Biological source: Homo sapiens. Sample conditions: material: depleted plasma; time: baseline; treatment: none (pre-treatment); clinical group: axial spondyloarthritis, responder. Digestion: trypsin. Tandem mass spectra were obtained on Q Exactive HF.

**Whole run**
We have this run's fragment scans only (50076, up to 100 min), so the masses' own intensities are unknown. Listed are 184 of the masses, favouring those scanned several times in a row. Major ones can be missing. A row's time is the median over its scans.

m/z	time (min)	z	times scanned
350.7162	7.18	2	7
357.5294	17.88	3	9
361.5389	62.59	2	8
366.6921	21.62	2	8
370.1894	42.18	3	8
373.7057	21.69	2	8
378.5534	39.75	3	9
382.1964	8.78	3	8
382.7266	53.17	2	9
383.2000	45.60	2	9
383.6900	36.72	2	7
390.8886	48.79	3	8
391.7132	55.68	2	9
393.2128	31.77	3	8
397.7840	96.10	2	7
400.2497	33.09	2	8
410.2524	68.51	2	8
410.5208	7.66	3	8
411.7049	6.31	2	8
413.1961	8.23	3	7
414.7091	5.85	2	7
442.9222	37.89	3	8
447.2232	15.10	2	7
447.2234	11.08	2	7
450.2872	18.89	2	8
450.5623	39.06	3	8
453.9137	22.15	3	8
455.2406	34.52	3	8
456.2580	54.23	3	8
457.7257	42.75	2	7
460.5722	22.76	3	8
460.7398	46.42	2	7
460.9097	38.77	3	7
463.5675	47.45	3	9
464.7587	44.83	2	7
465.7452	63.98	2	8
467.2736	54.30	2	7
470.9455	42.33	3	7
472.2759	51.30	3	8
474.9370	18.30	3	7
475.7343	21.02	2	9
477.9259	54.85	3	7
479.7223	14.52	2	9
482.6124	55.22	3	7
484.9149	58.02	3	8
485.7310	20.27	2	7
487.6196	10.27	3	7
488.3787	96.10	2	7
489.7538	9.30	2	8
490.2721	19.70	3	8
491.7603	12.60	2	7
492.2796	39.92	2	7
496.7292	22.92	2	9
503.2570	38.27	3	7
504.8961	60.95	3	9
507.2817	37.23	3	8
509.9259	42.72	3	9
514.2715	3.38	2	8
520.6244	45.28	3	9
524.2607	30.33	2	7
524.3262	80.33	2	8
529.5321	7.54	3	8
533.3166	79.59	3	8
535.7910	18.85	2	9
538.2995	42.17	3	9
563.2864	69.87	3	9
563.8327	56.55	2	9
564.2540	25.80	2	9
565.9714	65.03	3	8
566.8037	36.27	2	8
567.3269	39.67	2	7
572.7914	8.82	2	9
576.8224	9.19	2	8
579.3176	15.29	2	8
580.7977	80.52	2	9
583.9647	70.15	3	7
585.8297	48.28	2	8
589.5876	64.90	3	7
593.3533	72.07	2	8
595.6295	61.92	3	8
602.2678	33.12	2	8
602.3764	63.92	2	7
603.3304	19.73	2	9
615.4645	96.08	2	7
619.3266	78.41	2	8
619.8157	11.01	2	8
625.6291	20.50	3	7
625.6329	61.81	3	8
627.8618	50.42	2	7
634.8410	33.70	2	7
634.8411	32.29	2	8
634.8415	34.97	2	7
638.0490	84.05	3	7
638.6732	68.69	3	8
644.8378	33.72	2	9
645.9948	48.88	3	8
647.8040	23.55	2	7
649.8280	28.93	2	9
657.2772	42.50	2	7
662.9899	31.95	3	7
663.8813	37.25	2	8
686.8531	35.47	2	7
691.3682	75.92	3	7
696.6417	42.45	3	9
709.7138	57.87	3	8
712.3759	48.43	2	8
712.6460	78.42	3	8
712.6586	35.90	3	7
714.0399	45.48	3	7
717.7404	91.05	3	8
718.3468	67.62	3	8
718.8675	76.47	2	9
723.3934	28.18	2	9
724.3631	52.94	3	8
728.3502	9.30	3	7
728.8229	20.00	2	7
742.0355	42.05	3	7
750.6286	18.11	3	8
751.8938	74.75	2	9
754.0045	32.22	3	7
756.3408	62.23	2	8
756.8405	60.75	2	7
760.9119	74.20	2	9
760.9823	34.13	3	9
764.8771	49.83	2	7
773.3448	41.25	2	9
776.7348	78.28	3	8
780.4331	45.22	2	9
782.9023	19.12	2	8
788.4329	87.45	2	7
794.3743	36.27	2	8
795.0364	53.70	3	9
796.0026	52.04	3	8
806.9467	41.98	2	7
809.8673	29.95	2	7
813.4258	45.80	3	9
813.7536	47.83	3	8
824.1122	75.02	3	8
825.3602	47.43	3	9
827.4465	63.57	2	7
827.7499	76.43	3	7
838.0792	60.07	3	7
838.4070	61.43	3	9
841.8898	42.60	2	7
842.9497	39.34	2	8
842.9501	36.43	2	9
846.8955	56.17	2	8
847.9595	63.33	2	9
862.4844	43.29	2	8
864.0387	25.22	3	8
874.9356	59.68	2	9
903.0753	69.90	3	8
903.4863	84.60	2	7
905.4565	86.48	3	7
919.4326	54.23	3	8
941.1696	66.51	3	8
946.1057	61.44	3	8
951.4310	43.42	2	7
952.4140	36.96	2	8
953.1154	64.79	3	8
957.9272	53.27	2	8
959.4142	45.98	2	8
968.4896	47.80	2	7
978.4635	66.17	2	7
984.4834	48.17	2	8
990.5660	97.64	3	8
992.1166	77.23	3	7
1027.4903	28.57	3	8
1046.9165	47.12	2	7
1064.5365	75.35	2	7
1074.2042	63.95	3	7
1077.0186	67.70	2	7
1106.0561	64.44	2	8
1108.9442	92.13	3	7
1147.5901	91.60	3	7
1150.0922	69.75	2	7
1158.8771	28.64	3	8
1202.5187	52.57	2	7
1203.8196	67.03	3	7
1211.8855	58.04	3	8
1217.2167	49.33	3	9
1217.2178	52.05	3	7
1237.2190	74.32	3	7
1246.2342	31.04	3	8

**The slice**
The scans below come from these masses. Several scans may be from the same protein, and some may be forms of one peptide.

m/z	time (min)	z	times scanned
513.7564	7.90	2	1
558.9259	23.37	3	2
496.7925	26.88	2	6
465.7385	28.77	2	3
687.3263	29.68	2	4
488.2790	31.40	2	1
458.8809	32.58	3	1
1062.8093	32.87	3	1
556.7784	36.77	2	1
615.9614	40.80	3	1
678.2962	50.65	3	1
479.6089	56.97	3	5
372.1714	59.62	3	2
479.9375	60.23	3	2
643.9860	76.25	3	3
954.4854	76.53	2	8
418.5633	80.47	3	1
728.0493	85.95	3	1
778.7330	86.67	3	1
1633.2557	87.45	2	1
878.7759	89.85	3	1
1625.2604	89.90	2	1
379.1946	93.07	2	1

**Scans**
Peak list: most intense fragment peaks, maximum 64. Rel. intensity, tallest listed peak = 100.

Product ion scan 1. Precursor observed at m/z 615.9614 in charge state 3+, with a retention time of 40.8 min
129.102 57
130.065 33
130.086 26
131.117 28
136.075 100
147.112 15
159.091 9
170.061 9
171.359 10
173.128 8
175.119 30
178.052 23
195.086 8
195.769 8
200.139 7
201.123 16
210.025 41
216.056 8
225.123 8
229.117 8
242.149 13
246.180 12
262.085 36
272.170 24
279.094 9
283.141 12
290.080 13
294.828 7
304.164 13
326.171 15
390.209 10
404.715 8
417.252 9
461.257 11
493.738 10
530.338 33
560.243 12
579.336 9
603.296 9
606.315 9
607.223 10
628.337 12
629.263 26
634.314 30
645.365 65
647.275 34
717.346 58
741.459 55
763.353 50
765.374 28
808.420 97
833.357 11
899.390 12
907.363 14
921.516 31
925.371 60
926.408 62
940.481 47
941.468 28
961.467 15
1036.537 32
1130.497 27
Putative peptide: HSYTASYDIYDLNKR (99%)
Ion assignments:
mz,ion
136.075,imm Y
175.119,y1
404.715,y6++
417.252,y3
461.257,y7++
530.338,y4
560.243,b5
628.337,y5-NH3
629.263,b6-H2O
645.365,y5
647.275,b6
808.420,y6
907.363,b8-H2O
921.516,y7
925.371,b8
1036.537,y8

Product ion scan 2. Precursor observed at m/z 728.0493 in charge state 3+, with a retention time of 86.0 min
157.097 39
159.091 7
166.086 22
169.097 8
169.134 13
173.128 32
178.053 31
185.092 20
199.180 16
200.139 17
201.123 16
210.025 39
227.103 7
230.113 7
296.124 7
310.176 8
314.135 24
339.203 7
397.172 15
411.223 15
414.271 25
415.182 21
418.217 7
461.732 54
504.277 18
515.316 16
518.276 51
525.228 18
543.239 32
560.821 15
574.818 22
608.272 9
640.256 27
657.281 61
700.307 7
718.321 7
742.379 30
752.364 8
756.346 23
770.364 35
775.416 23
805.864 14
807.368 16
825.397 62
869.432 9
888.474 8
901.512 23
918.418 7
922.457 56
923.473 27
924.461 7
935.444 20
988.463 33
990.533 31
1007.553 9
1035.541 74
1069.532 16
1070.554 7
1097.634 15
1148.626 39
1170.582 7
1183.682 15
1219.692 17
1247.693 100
Putative peptide: FNRPFLM[+15.9949]IIVPTDTQNIF (90%)
Ion assignments:
mz,ion
166.086,y1
296.124,int PTD-H2O
314.135,int PTD
415.182,int PTDT
418.217,b3
461.732,b7++
518.276,b8++
543.239,int PTDTQ
574.818,b9++
657.281,int PTDTQN
775.416,b6
918.418,y8-NH3
922.457,b7
935.444,y8
1007.553,a8
1035.541,b8
1148.626,b9
1219.692,a10
1247.693,b10

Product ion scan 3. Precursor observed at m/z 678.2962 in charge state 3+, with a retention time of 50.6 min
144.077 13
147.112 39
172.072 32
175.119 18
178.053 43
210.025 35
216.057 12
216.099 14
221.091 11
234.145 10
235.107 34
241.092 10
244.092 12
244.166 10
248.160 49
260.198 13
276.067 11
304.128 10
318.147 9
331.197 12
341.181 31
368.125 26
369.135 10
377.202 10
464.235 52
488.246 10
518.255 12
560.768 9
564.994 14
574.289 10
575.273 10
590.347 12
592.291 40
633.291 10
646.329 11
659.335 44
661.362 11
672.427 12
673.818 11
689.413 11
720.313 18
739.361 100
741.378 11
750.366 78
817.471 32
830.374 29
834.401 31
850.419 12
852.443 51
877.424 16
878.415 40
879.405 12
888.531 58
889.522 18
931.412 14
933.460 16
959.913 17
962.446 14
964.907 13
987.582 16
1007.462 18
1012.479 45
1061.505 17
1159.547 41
Putative peptide: NGSDC[+57.0215]PDKFC[+57.0215]LFQSETK (99%)
Ion assignments:
mz,ion
144.077,a2
147.112,y1
172.072,b2
216.099,int QS
241.092,b3-H2O
248.160,y2
341.181,int PDK
377.202,y3
464.235,y4
488.246,int PDKF
574.289,y5-H2O
575.273,y5-NH3
592.291,y5
739.361,y6
750.366,y12++
830.374,y13++
852.443,y7
931.412,y15++
959.913,y16++
1012.479,y8
1159.547,y9

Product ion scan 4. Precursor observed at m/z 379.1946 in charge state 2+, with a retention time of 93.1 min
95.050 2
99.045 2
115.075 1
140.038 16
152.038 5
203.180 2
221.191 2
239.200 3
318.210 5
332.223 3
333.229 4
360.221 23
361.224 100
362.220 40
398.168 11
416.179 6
Putative peptide: [-17.0265]-QAQSVNK (60%)
Ion assignments:
mz,ion
360.221,y3
398.168,b4

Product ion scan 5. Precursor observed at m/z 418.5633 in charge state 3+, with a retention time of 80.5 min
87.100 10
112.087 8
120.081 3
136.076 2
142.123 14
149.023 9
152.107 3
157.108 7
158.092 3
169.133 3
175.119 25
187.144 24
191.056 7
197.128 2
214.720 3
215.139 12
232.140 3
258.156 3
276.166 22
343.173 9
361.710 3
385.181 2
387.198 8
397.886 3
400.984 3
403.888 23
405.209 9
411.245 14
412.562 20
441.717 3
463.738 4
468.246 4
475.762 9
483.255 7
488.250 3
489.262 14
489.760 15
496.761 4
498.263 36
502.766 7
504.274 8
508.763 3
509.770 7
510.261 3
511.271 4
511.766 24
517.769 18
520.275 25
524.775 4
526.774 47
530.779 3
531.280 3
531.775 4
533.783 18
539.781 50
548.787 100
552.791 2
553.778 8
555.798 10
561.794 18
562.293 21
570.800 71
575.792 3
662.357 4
Putative peptide: not identified

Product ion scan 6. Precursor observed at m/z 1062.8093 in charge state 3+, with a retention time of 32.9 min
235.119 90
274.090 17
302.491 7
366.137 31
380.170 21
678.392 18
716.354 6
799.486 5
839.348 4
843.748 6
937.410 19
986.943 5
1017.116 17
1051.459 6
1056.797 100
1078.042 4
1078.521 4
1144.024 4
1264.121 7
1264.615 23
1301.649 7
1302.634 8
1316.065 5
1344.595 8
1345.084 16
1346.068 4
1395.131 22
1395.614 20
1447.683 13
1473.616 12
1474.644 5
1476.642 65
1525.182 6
Putative peptide: HPYTGPSC[+57.0215]SQVVPVC[+57.0215]RPNPC[+57.0215]QNGATC[+57.0215]SR (90%)
Ion assignments:
mz,ion
235.119,b2
380.170,b3-H2O
839.348,y14++
937.410,y16++
986.943,y17++
1017.116,y27+++
1056.797,precursor-H2O+++
1144.024,y20++
1316.065,y23++
1344.595,y24++
1395.131,y25++
1476.642,y26++
1525.182,y27++

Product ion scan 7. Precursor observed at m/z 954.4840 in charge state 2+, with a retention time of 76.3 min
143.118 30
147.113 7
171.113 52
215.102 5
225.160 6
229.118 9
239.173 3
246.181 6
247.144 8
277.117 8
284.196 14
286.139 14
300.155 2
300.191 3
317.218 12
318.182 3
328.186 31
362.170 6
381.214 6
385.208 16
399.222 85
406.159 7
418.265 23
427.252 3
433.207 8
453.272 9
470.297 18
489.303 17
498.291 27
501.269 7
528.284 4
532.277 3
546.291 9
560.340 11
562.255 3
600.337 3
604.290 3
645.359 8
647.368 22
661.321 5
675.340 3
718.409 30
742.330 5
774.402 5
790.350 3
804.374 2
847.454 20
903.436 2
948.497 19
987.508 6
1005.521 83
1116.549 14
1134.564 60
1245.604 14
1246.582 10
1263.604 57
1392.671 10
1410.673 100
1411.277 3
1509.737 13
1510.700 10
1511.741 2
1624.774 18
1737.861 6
Putative peptide: AVLDVFEEGTEASAATAVK (99%)
Ion assignments:
mz,ion
143.118,a2
147.113,y1
171.113,b2
215.102,int DV
229.118,int LD
246.181,y2
247.144,int VF
277.117,int FE
284.196,b3
300.191,y3-NH3
317.218,y3
328.186,int VLD
362.170,int DVF
381.214,b4-H2O
399.222,b4
406.159,int FEE
418.265,y4
427.252,int VLDV
470.297,a5
489.303,y5
498.291,b5
560.340,y6
645.359,b6
647.368,y7
718.409,y8
774.402,b7
804.374,y16-NH3++
847.454,y9
903.436,b8
948.497,y10
987.508,y11-H2O
1005.521,y11
1116.549,y12-H2O
1134.564,y12
1245.604,y13-H2O
1246.582,y13-NH3
1263.604,y13
1392.671,y14-H2O
1410.673,y14
1509.737,y15
1624.774,y16
1737.861,y17

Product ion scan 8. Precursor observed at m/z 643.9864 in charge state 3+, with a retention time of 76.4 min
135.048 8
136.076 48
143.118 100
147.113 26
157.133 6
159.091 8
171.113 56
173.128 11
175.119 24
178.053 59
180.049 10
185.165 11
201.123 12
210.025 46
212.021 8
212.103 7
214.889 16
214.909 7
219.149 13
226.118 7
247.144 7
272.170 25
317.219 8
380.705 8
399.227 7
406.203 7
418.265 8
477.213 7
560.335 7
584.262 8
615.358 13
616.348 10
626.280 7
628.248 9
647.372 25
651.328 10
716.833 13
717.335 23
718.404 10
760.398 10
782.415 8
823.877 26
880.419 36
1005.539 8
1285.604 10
Compared with scan 7, this peptide measures about 21.98 Da heavier. Shared peaks include scan 7's b2, b4, y1, y3, y4, y6, y7 and y8. Shifted by that mass: scan 7's y13 to 1285.604.
Putative peptide: AVLDVFEEGTEASAATAVK and a sodium ion in place of a proton (+21.982 Da), position not fixed by the fragments (90%)
Ion assignments:
mz,ion
143.118,a2
147.113,y1
171.113,b2
201.123,y4-NH3++
219.149,int VF-CO
247.144,int VF
317.219,y3
399.227,b4
418.265,y4
560.335,y6
647.372,y7
716.833,y14++
718.404,y8
823.877,y16++
880.419,y17++
1285.604,y13

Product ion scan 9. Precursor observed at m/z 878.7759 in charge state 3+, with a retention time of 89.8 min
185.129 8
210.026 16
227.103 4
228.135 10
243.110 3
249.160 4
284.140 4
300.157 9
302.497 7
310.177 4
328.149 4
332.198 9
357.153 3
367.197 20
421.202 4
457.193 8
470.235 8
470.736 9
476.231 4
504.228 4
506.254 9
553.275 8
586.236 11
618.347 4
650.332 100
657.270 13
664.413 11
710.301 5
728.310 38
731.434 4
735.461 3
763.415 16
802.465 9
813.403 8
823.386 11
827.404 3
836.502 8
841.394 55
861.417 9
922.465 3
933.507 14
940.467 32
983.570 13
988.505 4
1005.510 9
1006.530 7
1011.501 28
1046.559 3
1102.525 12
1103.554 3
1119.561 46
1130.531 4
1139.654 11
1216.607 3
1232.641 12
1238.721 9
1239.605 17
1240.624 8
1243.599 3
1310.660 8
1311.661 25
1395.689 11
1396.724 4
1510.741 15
Putative peptide: PETEEAALVAIDYINQNLPWGYK (99%)
Ion assignments:
mz,ion
185.129,int AL
227.103,b2
228.135,int IN
243.110,int NQ
284.140,int PW
300.157,a3
310.177,y2
328.149,b3
357.153,int NQN
367.197,y3
457.193,b4
470.235,int INQN
504.228,int PWGY
553.275,y4
586.236,b5
650.332,y5
657.270,b6
710.301,b7-H2O
728.310,b7
763.415,y6
813.403,a8
823.386,b8-H2O
841.394,b8
940.467,b9
1005.510,y8
1011.501,b10
1102.525,y9-NH3
1119.561,y9
1232.641,y10
1239.605,b12
1510.741,y12

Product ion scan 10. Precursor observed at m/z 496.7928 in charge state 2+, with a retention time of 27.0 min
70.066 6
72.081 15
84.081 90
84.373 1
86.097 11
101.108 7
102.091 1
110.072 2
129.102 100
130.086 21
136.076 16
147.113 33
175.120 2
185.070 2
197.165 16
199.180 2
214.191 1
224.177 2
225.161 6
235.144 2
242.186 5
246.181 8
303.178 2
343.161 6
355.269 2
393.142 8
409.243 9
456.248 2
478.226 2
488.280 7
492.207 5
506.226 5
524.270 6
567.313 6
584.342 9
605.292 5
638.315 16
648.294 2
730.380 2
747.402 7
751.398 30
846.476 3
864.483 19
Putative peptide: KLINDYVK (99%)
Ion assignments:
mz,ion
72.081,imm V
84.081,imm K-NH3
86.097,imm L/I
101.108,a1
129.102,y1-H2O
130.086,y1-NH3
136.076,imm Y
147.113,y1
214.191,a2
224.177,b2-H2O
225.161,b2-NH3
242.186,b2
246.181,y2
343.161,int IND
355.269,b3
393.142,int NDY
409.243,y3
456.248,int LIND
488.280,precursor-NH3++
492.207,int NDYV
506.226,int INDY
524.270,y4
567.313,b5-NH3
584.342,b5
638.315,y5
730.380,b6-NH3
747.402,b6
751.398,y6
846.476,b7
864.483,y7

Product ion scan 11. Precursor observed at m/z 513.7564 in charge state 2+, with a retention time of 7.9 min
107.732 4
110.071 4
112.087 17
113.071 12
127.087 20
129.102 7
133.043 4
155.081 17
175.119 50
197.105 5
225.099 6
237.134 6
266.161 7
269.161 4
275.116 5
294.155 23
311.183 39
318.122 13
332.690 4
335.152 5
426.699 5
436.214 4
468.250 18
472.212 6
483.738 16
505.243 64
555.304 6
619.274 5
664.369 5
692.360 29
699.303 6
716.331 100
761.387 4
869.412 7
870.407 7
Putative peptide: GPRPFHC[+57.0215]R (99%)
Ion assignments:
mz,ion
110.071,imm H
112.087,imm R-NH3
127.087,a2
133.043,imm C(cam)
155.081,b2
175.119,y1
294.155,b3-NH3
311.183,b3
318.122,y2-NH3
335.152,y2
426.699,b7++
472.212,y3
505.243,precursor-NH3++
555.304,b5
619.274,y4
664.369,a6
692.360,b6
699.303,y5-NH3
716.331,y5

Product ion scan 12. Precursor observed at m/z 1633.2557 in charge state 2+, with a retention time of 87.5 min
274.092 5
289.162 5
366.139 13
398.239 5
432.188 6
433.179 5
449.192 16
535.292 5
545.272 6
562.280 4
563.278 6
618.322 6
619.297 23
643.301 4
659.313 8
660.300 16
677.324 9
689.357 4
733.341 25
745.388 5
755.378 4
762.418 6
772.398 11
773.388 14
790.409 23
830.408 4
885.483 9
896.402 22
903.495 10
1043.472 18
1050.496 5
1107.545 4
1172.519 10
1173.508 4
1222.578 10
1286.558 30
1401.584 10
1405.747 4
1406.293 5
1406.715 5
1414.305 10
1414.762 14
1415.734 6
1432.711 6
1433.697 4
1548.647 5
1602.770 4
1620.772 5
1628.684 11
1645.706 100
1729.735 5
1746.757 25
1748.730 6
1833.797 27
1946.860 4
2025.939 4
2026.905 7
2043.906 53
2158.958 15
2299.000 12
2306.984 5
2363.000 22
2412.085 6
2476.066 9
Putative peptide: TAGYGINILGM[+15.9949]DPLSTPFDNEFYNGLC[+57.0215]NR (99%)
Ion assignments:
mz,ion
289.162,y2
398.239,int GINI
432.188,b5-H2O
449.192,y3
545.272,b6-H2O
562.280,y4
563.278,b6
619.297,y5
659.313,b7-H2O
660.300,b7-NH3
677.324,b7
733.341,y6
762.418,a8
772.398,b8-H2O
773.388,b8-NH3
790.409,b8
885.483,b9-H2O
896.402,y7
903.495,b9
1043.472,y8
1107.545,b11
1172.519,y9
1173.508,y20-NH3++
1222.578,b12
1286.558,y10
1401.584,y11
1432.711,b14
1548.647,y12
1602.770,b16-H2O
1620.772,b16
1628.684,y13-NH3
1645.706,y13
1729.735,y14-NH3
1746.757,y14
1833.797,y15
1946.860,y16
2026.905,y17-NH3
2043.906,y17
2158.958,y18
2299.000,y20-CH4SO
2363.000,y20
2412.085,y21-CH4SO
2476.066,y21

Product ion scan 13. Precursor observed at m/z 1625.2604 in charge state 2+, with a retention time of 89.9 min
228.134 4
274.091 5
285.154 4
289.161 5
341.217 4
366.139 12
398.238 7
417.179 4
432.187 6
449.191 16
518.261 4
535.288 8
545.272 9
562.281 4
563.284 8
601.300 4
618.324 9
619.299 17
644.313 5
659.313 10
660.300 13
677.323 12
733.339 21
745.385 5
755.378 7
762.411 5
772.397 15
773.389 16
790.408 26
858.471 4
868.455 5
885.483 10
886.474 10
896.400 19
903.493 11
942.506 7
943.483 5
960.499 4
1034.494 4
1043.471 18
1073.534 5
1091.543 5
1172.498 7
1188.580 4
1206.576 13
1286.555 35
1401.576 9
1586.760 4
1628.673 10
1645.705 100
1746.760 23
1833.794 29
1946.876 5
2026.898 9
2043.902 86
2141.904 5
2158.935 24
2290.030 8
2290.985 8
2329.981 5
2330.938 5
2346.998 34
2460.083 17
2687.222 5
Compared with scan 12, this peptide measures about 15.99 Da lighter. Shared peaks include scan 12's y10, y11, y13, y14, y15, y16, y17 and y18. Moved by the same mass: scan 12's b11 to 1091.543, b12 to 1206.576, y20 to 2346.998, y21 to 2460.083.
Putative peptide: TAGYGINILGMDPLSTPFDNEFYNGLC[+57.0215]NR (99%)
Ion assignments:
mz,ion
228.134,int IN
285.154,int GIN
289.161,y2
341.217,int INI
398.238,int GINI
417.179,int LGMD
432.187,b5-H2O
449.191,y3
535.288,a6
545.272,b6-H2O
562.281,y4
563.284,b6
619.299,y5
659.313,b7-H2O
660.300,b7-NH3
677.323,b7
733.339,y6
762.411,a8
772.397,b8-H2O
773.389,b8-NH3
790.408,b8
885.483,b9-H2O
886.474,b9-NH3
896.400,y7
903.493,b9
942.506,b10-H2O
943.483,b10-NH3
960.499,b10
1043.471,y8
1073.534,b11-H2O
1091.543,b11
1172.498,y9
1188.580,b12-H2O
1206.576,b12
1286.555,y10
1401.576,y11
1586.760,b16-H2O
1628.673,y13-NH3
1645.705,y13
1746.760,y14
1833.794,y15
1946.876,y16
2026.898,y17-NH3
2043.902,y17
2141.904,y18-NH3
2158.935,y18
2290.030,y19
2329.981,y20-NH3
2346.998,y20
2460.083,y21
2687.222,y23

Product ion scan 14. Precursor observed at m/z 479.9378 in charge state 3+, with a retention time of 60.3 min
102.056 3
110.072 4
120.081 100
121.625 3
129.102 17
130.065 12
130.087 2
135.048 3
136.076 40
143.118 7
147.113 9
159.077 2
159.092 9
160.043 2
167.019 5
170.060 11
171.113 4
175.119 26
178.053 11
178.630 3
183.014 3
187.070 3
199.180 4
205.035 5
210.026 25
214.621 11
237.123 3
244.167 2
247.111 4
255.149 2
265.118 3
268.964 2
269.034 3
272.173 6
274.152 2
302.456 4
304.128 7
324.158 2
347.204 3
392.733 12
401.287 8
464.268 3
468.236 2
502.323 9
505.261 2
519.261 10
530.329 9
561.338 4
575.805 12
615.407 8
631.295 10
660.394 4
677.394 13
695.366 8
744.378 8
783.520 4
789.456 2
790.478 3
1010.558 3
Putative peptide: RRDGYLFQ[+0.9840]LLR (99%)
Ion assignments:
mz,ion
120.081,imm F
136.076,imm Y
175.119,y1
214.621,b3++
401.287,y3
468.236,b4-NH3
519.261,b8++
530.329,y4
575.805,b9++
631.295,b5-NH3
677.394,y5
744.378,b6-NH3
790.478,y6
1010.558,y8

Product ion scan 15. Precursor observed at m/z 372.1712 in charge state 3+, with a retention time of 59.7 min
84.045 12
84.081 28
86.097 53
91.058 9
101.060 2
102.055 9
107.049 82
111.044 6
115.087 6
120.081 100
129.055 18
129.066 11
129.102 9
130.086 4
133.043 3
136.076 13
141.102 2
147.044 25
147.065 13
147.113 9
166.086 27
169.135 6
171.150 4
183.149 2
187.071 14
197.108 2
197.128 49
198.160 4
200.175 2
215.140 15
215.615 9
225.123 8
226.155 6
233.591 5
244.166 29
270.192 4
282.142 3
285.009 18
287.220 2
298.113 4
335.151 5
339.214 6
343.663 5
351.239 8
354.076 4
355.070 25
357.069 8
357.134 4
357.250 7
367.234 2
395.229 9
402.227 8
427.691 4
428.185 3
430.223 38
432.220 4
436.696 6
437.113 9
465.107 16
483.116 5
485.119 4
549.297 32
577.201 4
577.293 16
Putative peptide: EIGELYLPK plus an iron(III) ion in place of three protons (+52.911 Da), site not determined (60%)
Ion assignments:
mz,ion
84.045,imm E-H2O
84.081,imm K-NH3
86.097,imm L/I
102.055,a1
129.102,y1-H2O
130.086,y1-NH3
136.076,imm Y
147.113,y1
215.140,a2
225.123,b2-H2O
226.155,y2-H2O
244.166,y2
282.142,b3-H2O
357.250,y3
427.691,y7-H2O++
428.185,y7-NH3++
436.696,y7++

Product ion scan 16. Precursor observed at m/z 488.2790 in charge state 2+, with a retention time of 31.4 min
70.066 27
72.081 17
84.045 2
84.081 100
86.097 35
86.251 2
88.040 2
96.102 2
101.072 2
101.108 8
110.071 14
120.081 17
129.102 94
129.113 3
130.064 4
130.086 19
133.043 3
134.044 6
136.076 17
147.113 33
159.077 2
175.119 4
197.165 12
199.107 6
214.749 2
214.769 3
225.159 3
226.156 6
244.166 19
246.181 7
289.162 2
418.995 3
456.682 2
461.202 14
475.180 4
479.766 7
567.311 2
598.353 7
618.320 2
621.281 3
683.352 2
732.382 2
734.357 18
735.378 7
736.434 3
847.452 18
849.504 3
Compared with scan 10, this peptide measures about 17.03 Da lighter. Recurring here: scan 10's y1 and y2. Shifted by that mass: that scan's b5 to 567.311, y5 to 621.281, y7 to 847.452.
Putative peptide: KLIN[-17.0265]DYVK (70%)
Ion assignments:
mz,ion
72.081,imm V
84.081,imm K-NH3
86.097,imm L/I
88.040,imm D
101.108,a1
129.102,y1-H2O
130.086,y1-NH3
136.076,imm Y
147.113,y1
225.159,b2-NH3
246.181,y2
475.180,int N[-17.0265]DYV
479.766,precursor-NH3++
567.311,b5
621.281,y5
847.452,y7

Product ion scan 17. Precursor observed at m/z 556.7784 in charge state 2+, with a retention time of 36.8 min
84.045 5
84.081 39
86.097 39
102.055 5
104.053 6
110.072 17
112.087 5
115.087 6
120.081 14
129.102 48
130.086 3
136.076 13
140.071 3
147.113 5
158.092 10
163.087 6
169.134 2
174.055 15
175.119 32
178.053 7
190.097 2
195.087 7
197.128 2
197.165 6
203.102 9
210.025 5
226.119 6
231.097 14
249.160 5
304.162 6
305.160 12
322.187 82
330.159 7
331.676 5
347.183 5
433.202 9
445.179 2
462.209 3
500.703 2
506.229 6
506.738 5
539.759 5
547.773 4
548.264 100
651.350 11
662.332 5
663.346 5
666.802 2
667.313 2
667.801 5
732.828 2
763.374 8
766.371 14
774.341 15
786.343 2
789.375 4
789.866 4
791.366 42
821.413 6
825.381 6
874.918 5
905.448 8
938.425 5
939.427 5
Putative peptide: W[+3.9949]RDSLEFR (90%)
Ion assignments:
mz,ion
84.045,imm E-H2O
86.097,imm L/I
102.055,imm E
112.087,imm R-NH3
120.081,imm F
158.092,y1-NH3
163.087,a1
175.119,y1
305.160,y2-NH3
322.187,y2
330.159,b2-NH3
347.183,b2
445.179,b3-NH3
462.209,b3
547.773,precursor-H2O++
548.264,precursor-NH3++
651.350,y5
662.332,b5
763.374,a6
766.371,y6
774.341,b6-NH3
791.366,b6
905.448,y7-NH3

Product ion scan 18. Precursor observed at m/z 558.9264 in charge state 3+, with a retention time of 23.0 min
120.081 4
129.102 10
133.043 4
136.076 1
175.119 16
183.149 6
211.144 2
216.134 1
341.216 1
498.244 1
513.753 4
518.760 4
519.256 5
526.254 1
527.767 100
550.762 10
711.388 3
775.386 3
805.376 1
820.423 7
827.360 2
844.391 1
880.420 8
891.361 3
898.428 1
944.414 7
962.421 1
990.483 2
Putative peptide: SKFTC[+57.0215]AC[+57.0215]PDQ[+0.9840]FKGK (55%)
Ion assignments:
mz,ion
120.081,imm F
129.102,y1-H2O
133.043,imm C(cam)
216.134,b2
526.254,y9++
820.423,y7

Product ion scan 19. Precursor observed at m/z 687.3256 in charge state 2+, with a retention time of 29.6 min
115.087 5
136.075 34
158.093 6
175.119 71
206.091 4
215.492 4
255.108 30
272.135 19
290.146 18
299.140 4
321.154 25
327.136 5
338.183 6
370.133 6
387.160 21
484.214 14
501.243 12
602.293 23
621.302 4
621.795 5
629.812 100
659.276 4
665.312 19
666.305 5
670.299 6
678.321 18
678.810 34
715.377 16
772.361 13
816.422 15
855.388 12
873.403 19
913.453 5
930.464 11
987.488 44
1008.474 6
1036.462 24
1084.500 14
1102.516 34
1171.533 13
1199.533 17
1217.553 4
Putative peptide: DRDGNTLTYYR (99%)
Ion assignments:
mz,ion
136.075,imm Y
158.093,y1-NH3
175.119,y1
255.108,b2-NH3
272.135,b2
299.140,int YY-CO
321.154,y2-NH3
327.136,int YY
338.183,y2
370.133,b3-NH3
387.160,b3
484.214,y3-NH3
501.243,y3
602.293,y4
621.302,y10-NH3++
629.812,y10++
659.276,b6
678.321,precursor-H2O++
678.810,precursor-NH3++
715.377,y5
772.361,b7
816.422,y6
855.388,b8-H2O
873.403,b8
913.453,y7-NH3
930.464,y7
987.488,y8
1008.474,a9
1036.462,b9
1084.500,y9-H2O
1102.516,y9
1171.533,a10
1199.533,b10

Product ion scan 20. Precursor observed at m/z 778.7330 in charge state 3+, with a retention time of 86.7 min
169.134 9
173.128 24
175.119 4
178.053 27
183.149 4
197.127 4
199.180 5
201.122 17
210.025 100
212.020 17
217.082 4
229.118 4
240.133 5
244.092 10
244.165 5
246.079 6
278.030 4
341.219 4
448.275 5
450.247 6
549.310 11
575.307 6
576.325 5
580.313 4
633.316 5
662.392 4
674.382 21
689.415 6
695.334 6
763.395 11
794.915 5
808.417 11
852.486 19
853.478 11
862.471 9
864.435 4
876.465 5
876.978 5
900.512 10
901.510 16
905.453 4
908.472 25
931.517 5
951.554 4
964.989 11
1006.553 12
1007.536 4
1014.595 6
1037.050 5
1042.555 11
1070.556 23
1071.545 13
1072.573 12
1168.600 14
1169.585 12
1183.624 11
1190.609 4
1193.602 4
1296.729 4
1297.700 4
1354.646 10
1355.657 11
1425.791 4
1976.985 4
Putative peptide: SSSGSLGGLYELIYVLDKASM[+15.9949]K (90%)
Ion assignments:
mz,ion
244.092,b3-H2O
580.313,y5
695.334,y6
794.915,y13++
808.417,y7
908.472,y16++
1006.553,y9-CH4SO
1037.050,y19++
1070.556,y9
1071.545,y20-H2O++
1183.624,y10
1296.729,y11
1425.791,y12

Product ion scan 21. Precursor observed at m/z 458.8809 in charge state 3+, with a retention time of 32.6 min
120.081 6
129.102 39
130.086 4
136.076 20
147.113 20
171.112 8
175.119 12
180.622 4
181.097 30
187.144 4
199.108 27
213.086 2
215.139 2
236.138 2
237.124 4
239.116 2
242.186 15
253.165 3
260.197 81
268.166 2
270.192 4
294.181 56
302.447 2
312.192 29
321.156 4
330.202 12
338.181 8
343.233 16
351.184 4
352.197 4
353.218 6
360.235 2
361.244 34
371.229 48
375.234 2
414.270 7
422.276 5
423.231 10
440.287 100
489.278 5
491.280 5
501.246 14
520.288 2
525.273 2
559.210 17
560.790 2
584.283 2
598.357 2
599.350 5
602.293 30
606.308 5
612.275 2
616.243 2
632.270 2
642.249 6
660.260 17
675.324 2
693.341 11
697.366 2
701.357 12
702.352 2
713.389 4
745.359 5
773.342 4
Against scan 19, this peptide measures about 0.98 Da heavier. The peaks in common include that scan's y1, y2, y3 and y4. Moved by the same mass: scan 19's b6 to 660.260, b7 to 773.342.
Putative peptide: DRDGN[+0.9840]TLTYYR (95%)
Ion assignments:
mz,ion
136.076,imm Y
175.119,y1
321.156,y2-NH3
338.181,y2
501.246,y3
559.210,b5
584.283,y4-H2O
602.293,y4
642.249,b6-H2O
660.260,b6
697.366,y5-H2O
773.342,b7

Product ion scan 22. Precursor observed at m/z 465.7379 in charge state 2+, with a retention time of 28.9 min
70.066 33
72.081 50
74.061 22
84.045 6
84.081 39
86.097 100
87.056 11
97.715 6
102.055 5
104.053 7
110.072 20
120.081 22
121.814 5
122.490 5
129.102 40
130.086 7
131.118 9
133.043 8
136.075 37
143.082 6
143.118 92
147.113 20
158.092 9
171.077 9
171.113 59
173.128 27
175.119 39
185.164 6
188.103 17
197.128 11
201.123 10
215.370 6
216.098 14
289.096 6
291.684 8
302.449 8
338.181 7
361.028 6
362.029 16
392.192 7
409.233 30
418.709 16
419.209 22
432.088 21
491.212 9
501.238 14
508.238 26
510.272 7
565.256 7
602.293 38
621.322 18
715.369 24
Compared with scan 19, the neutral mass is about 443.18 Da lighter. The peaks in common include scan 19's y1, y2, y3, y4 and y5. Moved by the same mass: that scan's b6 to 216.098 (b2 here).
Putative peptide: NTLTYYR (98%)
Ion assignments:
mz,ion
74.061,imm T
86.097,imm L/I
87.056,a1
136.075,imm Y
158.092,y1-NH3
175.119,y1
188.103,a2
216.098,b2
338.181,y2
501.238,y3
602.293,y4
715.369,y5

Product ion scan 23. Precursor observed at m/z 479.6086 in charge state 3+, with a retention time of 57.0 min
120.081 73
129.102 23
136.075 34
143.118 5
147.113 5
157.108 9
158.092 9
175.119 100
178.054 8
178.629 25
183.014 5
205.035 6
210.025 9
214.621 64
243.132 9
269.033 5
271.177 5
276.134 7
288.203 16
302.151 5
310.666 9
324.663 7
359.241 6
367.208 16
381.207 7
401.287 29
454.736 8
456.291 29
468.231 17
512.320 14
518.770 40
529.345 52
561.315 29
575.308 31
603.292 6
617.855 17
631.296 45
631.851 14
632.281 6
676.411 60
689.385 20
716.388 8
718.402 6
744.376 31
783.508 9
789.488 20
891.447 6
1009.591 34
Relative to scan 14, this peptide measures about 0.99 Da lighter. The peaks in common include scan 14's b3++, y1 and y3. Shifted by that mass, divided by the ion's charge: scan 14's b8++ to 518.770, b9++ to 575.308, y4 to 529.345, y5 to 676.411, y6 to 789.488.
Putative peptide: RRDGYLFQLLR (99%)
Ion assignments:
mz,ion
120.081,imm F
136.075,imm Y
157.108,b2++
158.092,y1-NH3
175.119,y1
214.621,b3++
243.132,b4++
271.177,y2-NH3
276.134,int FQ
288.203,y2
324.663,b5++
381.207,b6++
401.287,y3
454.736,b7++
468.231,b4-NH3
512.320,y4-NH3
518.770,b8++
529.345,y4
575.308,b9++
631.296,b5-NH3
631.851,b10++
676.411,y5
744.376,b6-NH3
789.488,y6
891.447,b7-NH3
1009.591,y8

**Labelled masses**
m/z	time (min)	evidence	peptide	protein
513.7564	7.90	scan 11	GPRPFHC[+57.0215]R	HRG
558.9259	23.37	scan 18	SKFTC[+57.0215]AC[+57.0215]PDQ[+0.9840]FKGK (uncertain)	HABP2, if the peptide is right
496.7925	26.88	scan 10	KLINDYVK	SERPINA3
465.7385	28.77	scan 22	NTLTYYR	C9
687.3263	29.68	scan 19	DRDGNTLTYYR	C9
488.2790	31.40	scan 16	KLIN[-17.0265]DYVK (uncertain)	SERPINA3, if the peptide is right
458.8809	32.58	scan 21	DRDGN[+0.9840]TLTYYR	C9
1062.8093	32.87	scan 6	HPYTGPSC[+57.0215]SQVVPVC[+57.0215]RPNPC[+57.0215]QNGATC[+57.0215]SR	HABP2
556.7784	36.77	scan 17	W[+3.9949]RDSLEFR	SERPINA3
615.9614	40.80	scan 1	HSYTASYDIYDLNKR	DPP4
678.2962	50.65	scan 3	NGSDC[+57.0215]PDKFC[+57.0215]LFQSETK	LTF
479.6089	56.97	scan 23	RRDGYLFQLLR	HRG
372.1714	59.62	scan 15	EIGELYLPK with an iron(III) ion in place of three protons (+52.911 Da) (unlocalised) (uncertain)	SERPINA3, if the peptide is right
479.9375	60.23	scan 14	RRDGYLFQ[+0.9840]LLR	HRG
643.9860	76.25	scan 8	AVLDVFEEGTEASAATAVK and a sodium ion in place of a proton (+21.982 Da), position not fixed by the fragments	SERPINA3
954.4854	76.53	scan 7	AVLDVFEEGTEASAATAVK	SERPINA3
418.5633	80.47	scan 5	not assigned	-
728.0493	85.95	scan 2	FNRPFLM[+15.9949]IIVPTDTQNIF	SERPINA3
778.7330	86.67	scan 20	SSSGSLGGLYELIYVLDKASM[+15.9949]K	C9
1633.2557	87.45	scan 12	TAGYGINILGM[+15.9949]DPLSTPFDNEFYNGLC[+57.0215]NR	C9
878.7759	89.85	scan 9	PETEEAALVAIDYINQNLPWGYK	AHSG
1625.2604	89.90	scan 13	TAGYGINILGMDPLSTPFDNEFYNGLC[+57.0215]NR	C9
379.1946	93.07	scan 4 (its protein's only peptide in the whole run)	[-17.0265]-QAQSVNK (uncertain)	NRAP, if the peptide is right (rests on one peptide)

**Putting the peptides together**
- Scans 2, 7, 8, 10 and 17: 4 peptides of Alpha-1-antichymotrypsin (SERPINA3, P01011). These scans cover residues 178-185, 299-306, 361-379 and 395-412 of its 423 residues. Scans 15 and 16 may belong here too.
- Scans 11, 14 and 23: 2 peptides of Histidine-rich glycoprotein (HRG, P04196). These scans cover residues 42-52 and 446-453 of its 525 residues.
- Scans 12, 13, 19, 20, 21 and 22: 4 peptides of Complement component C9 (C9, P02748). These scans cover residues 155-194 and 347-368 of its 559 residues.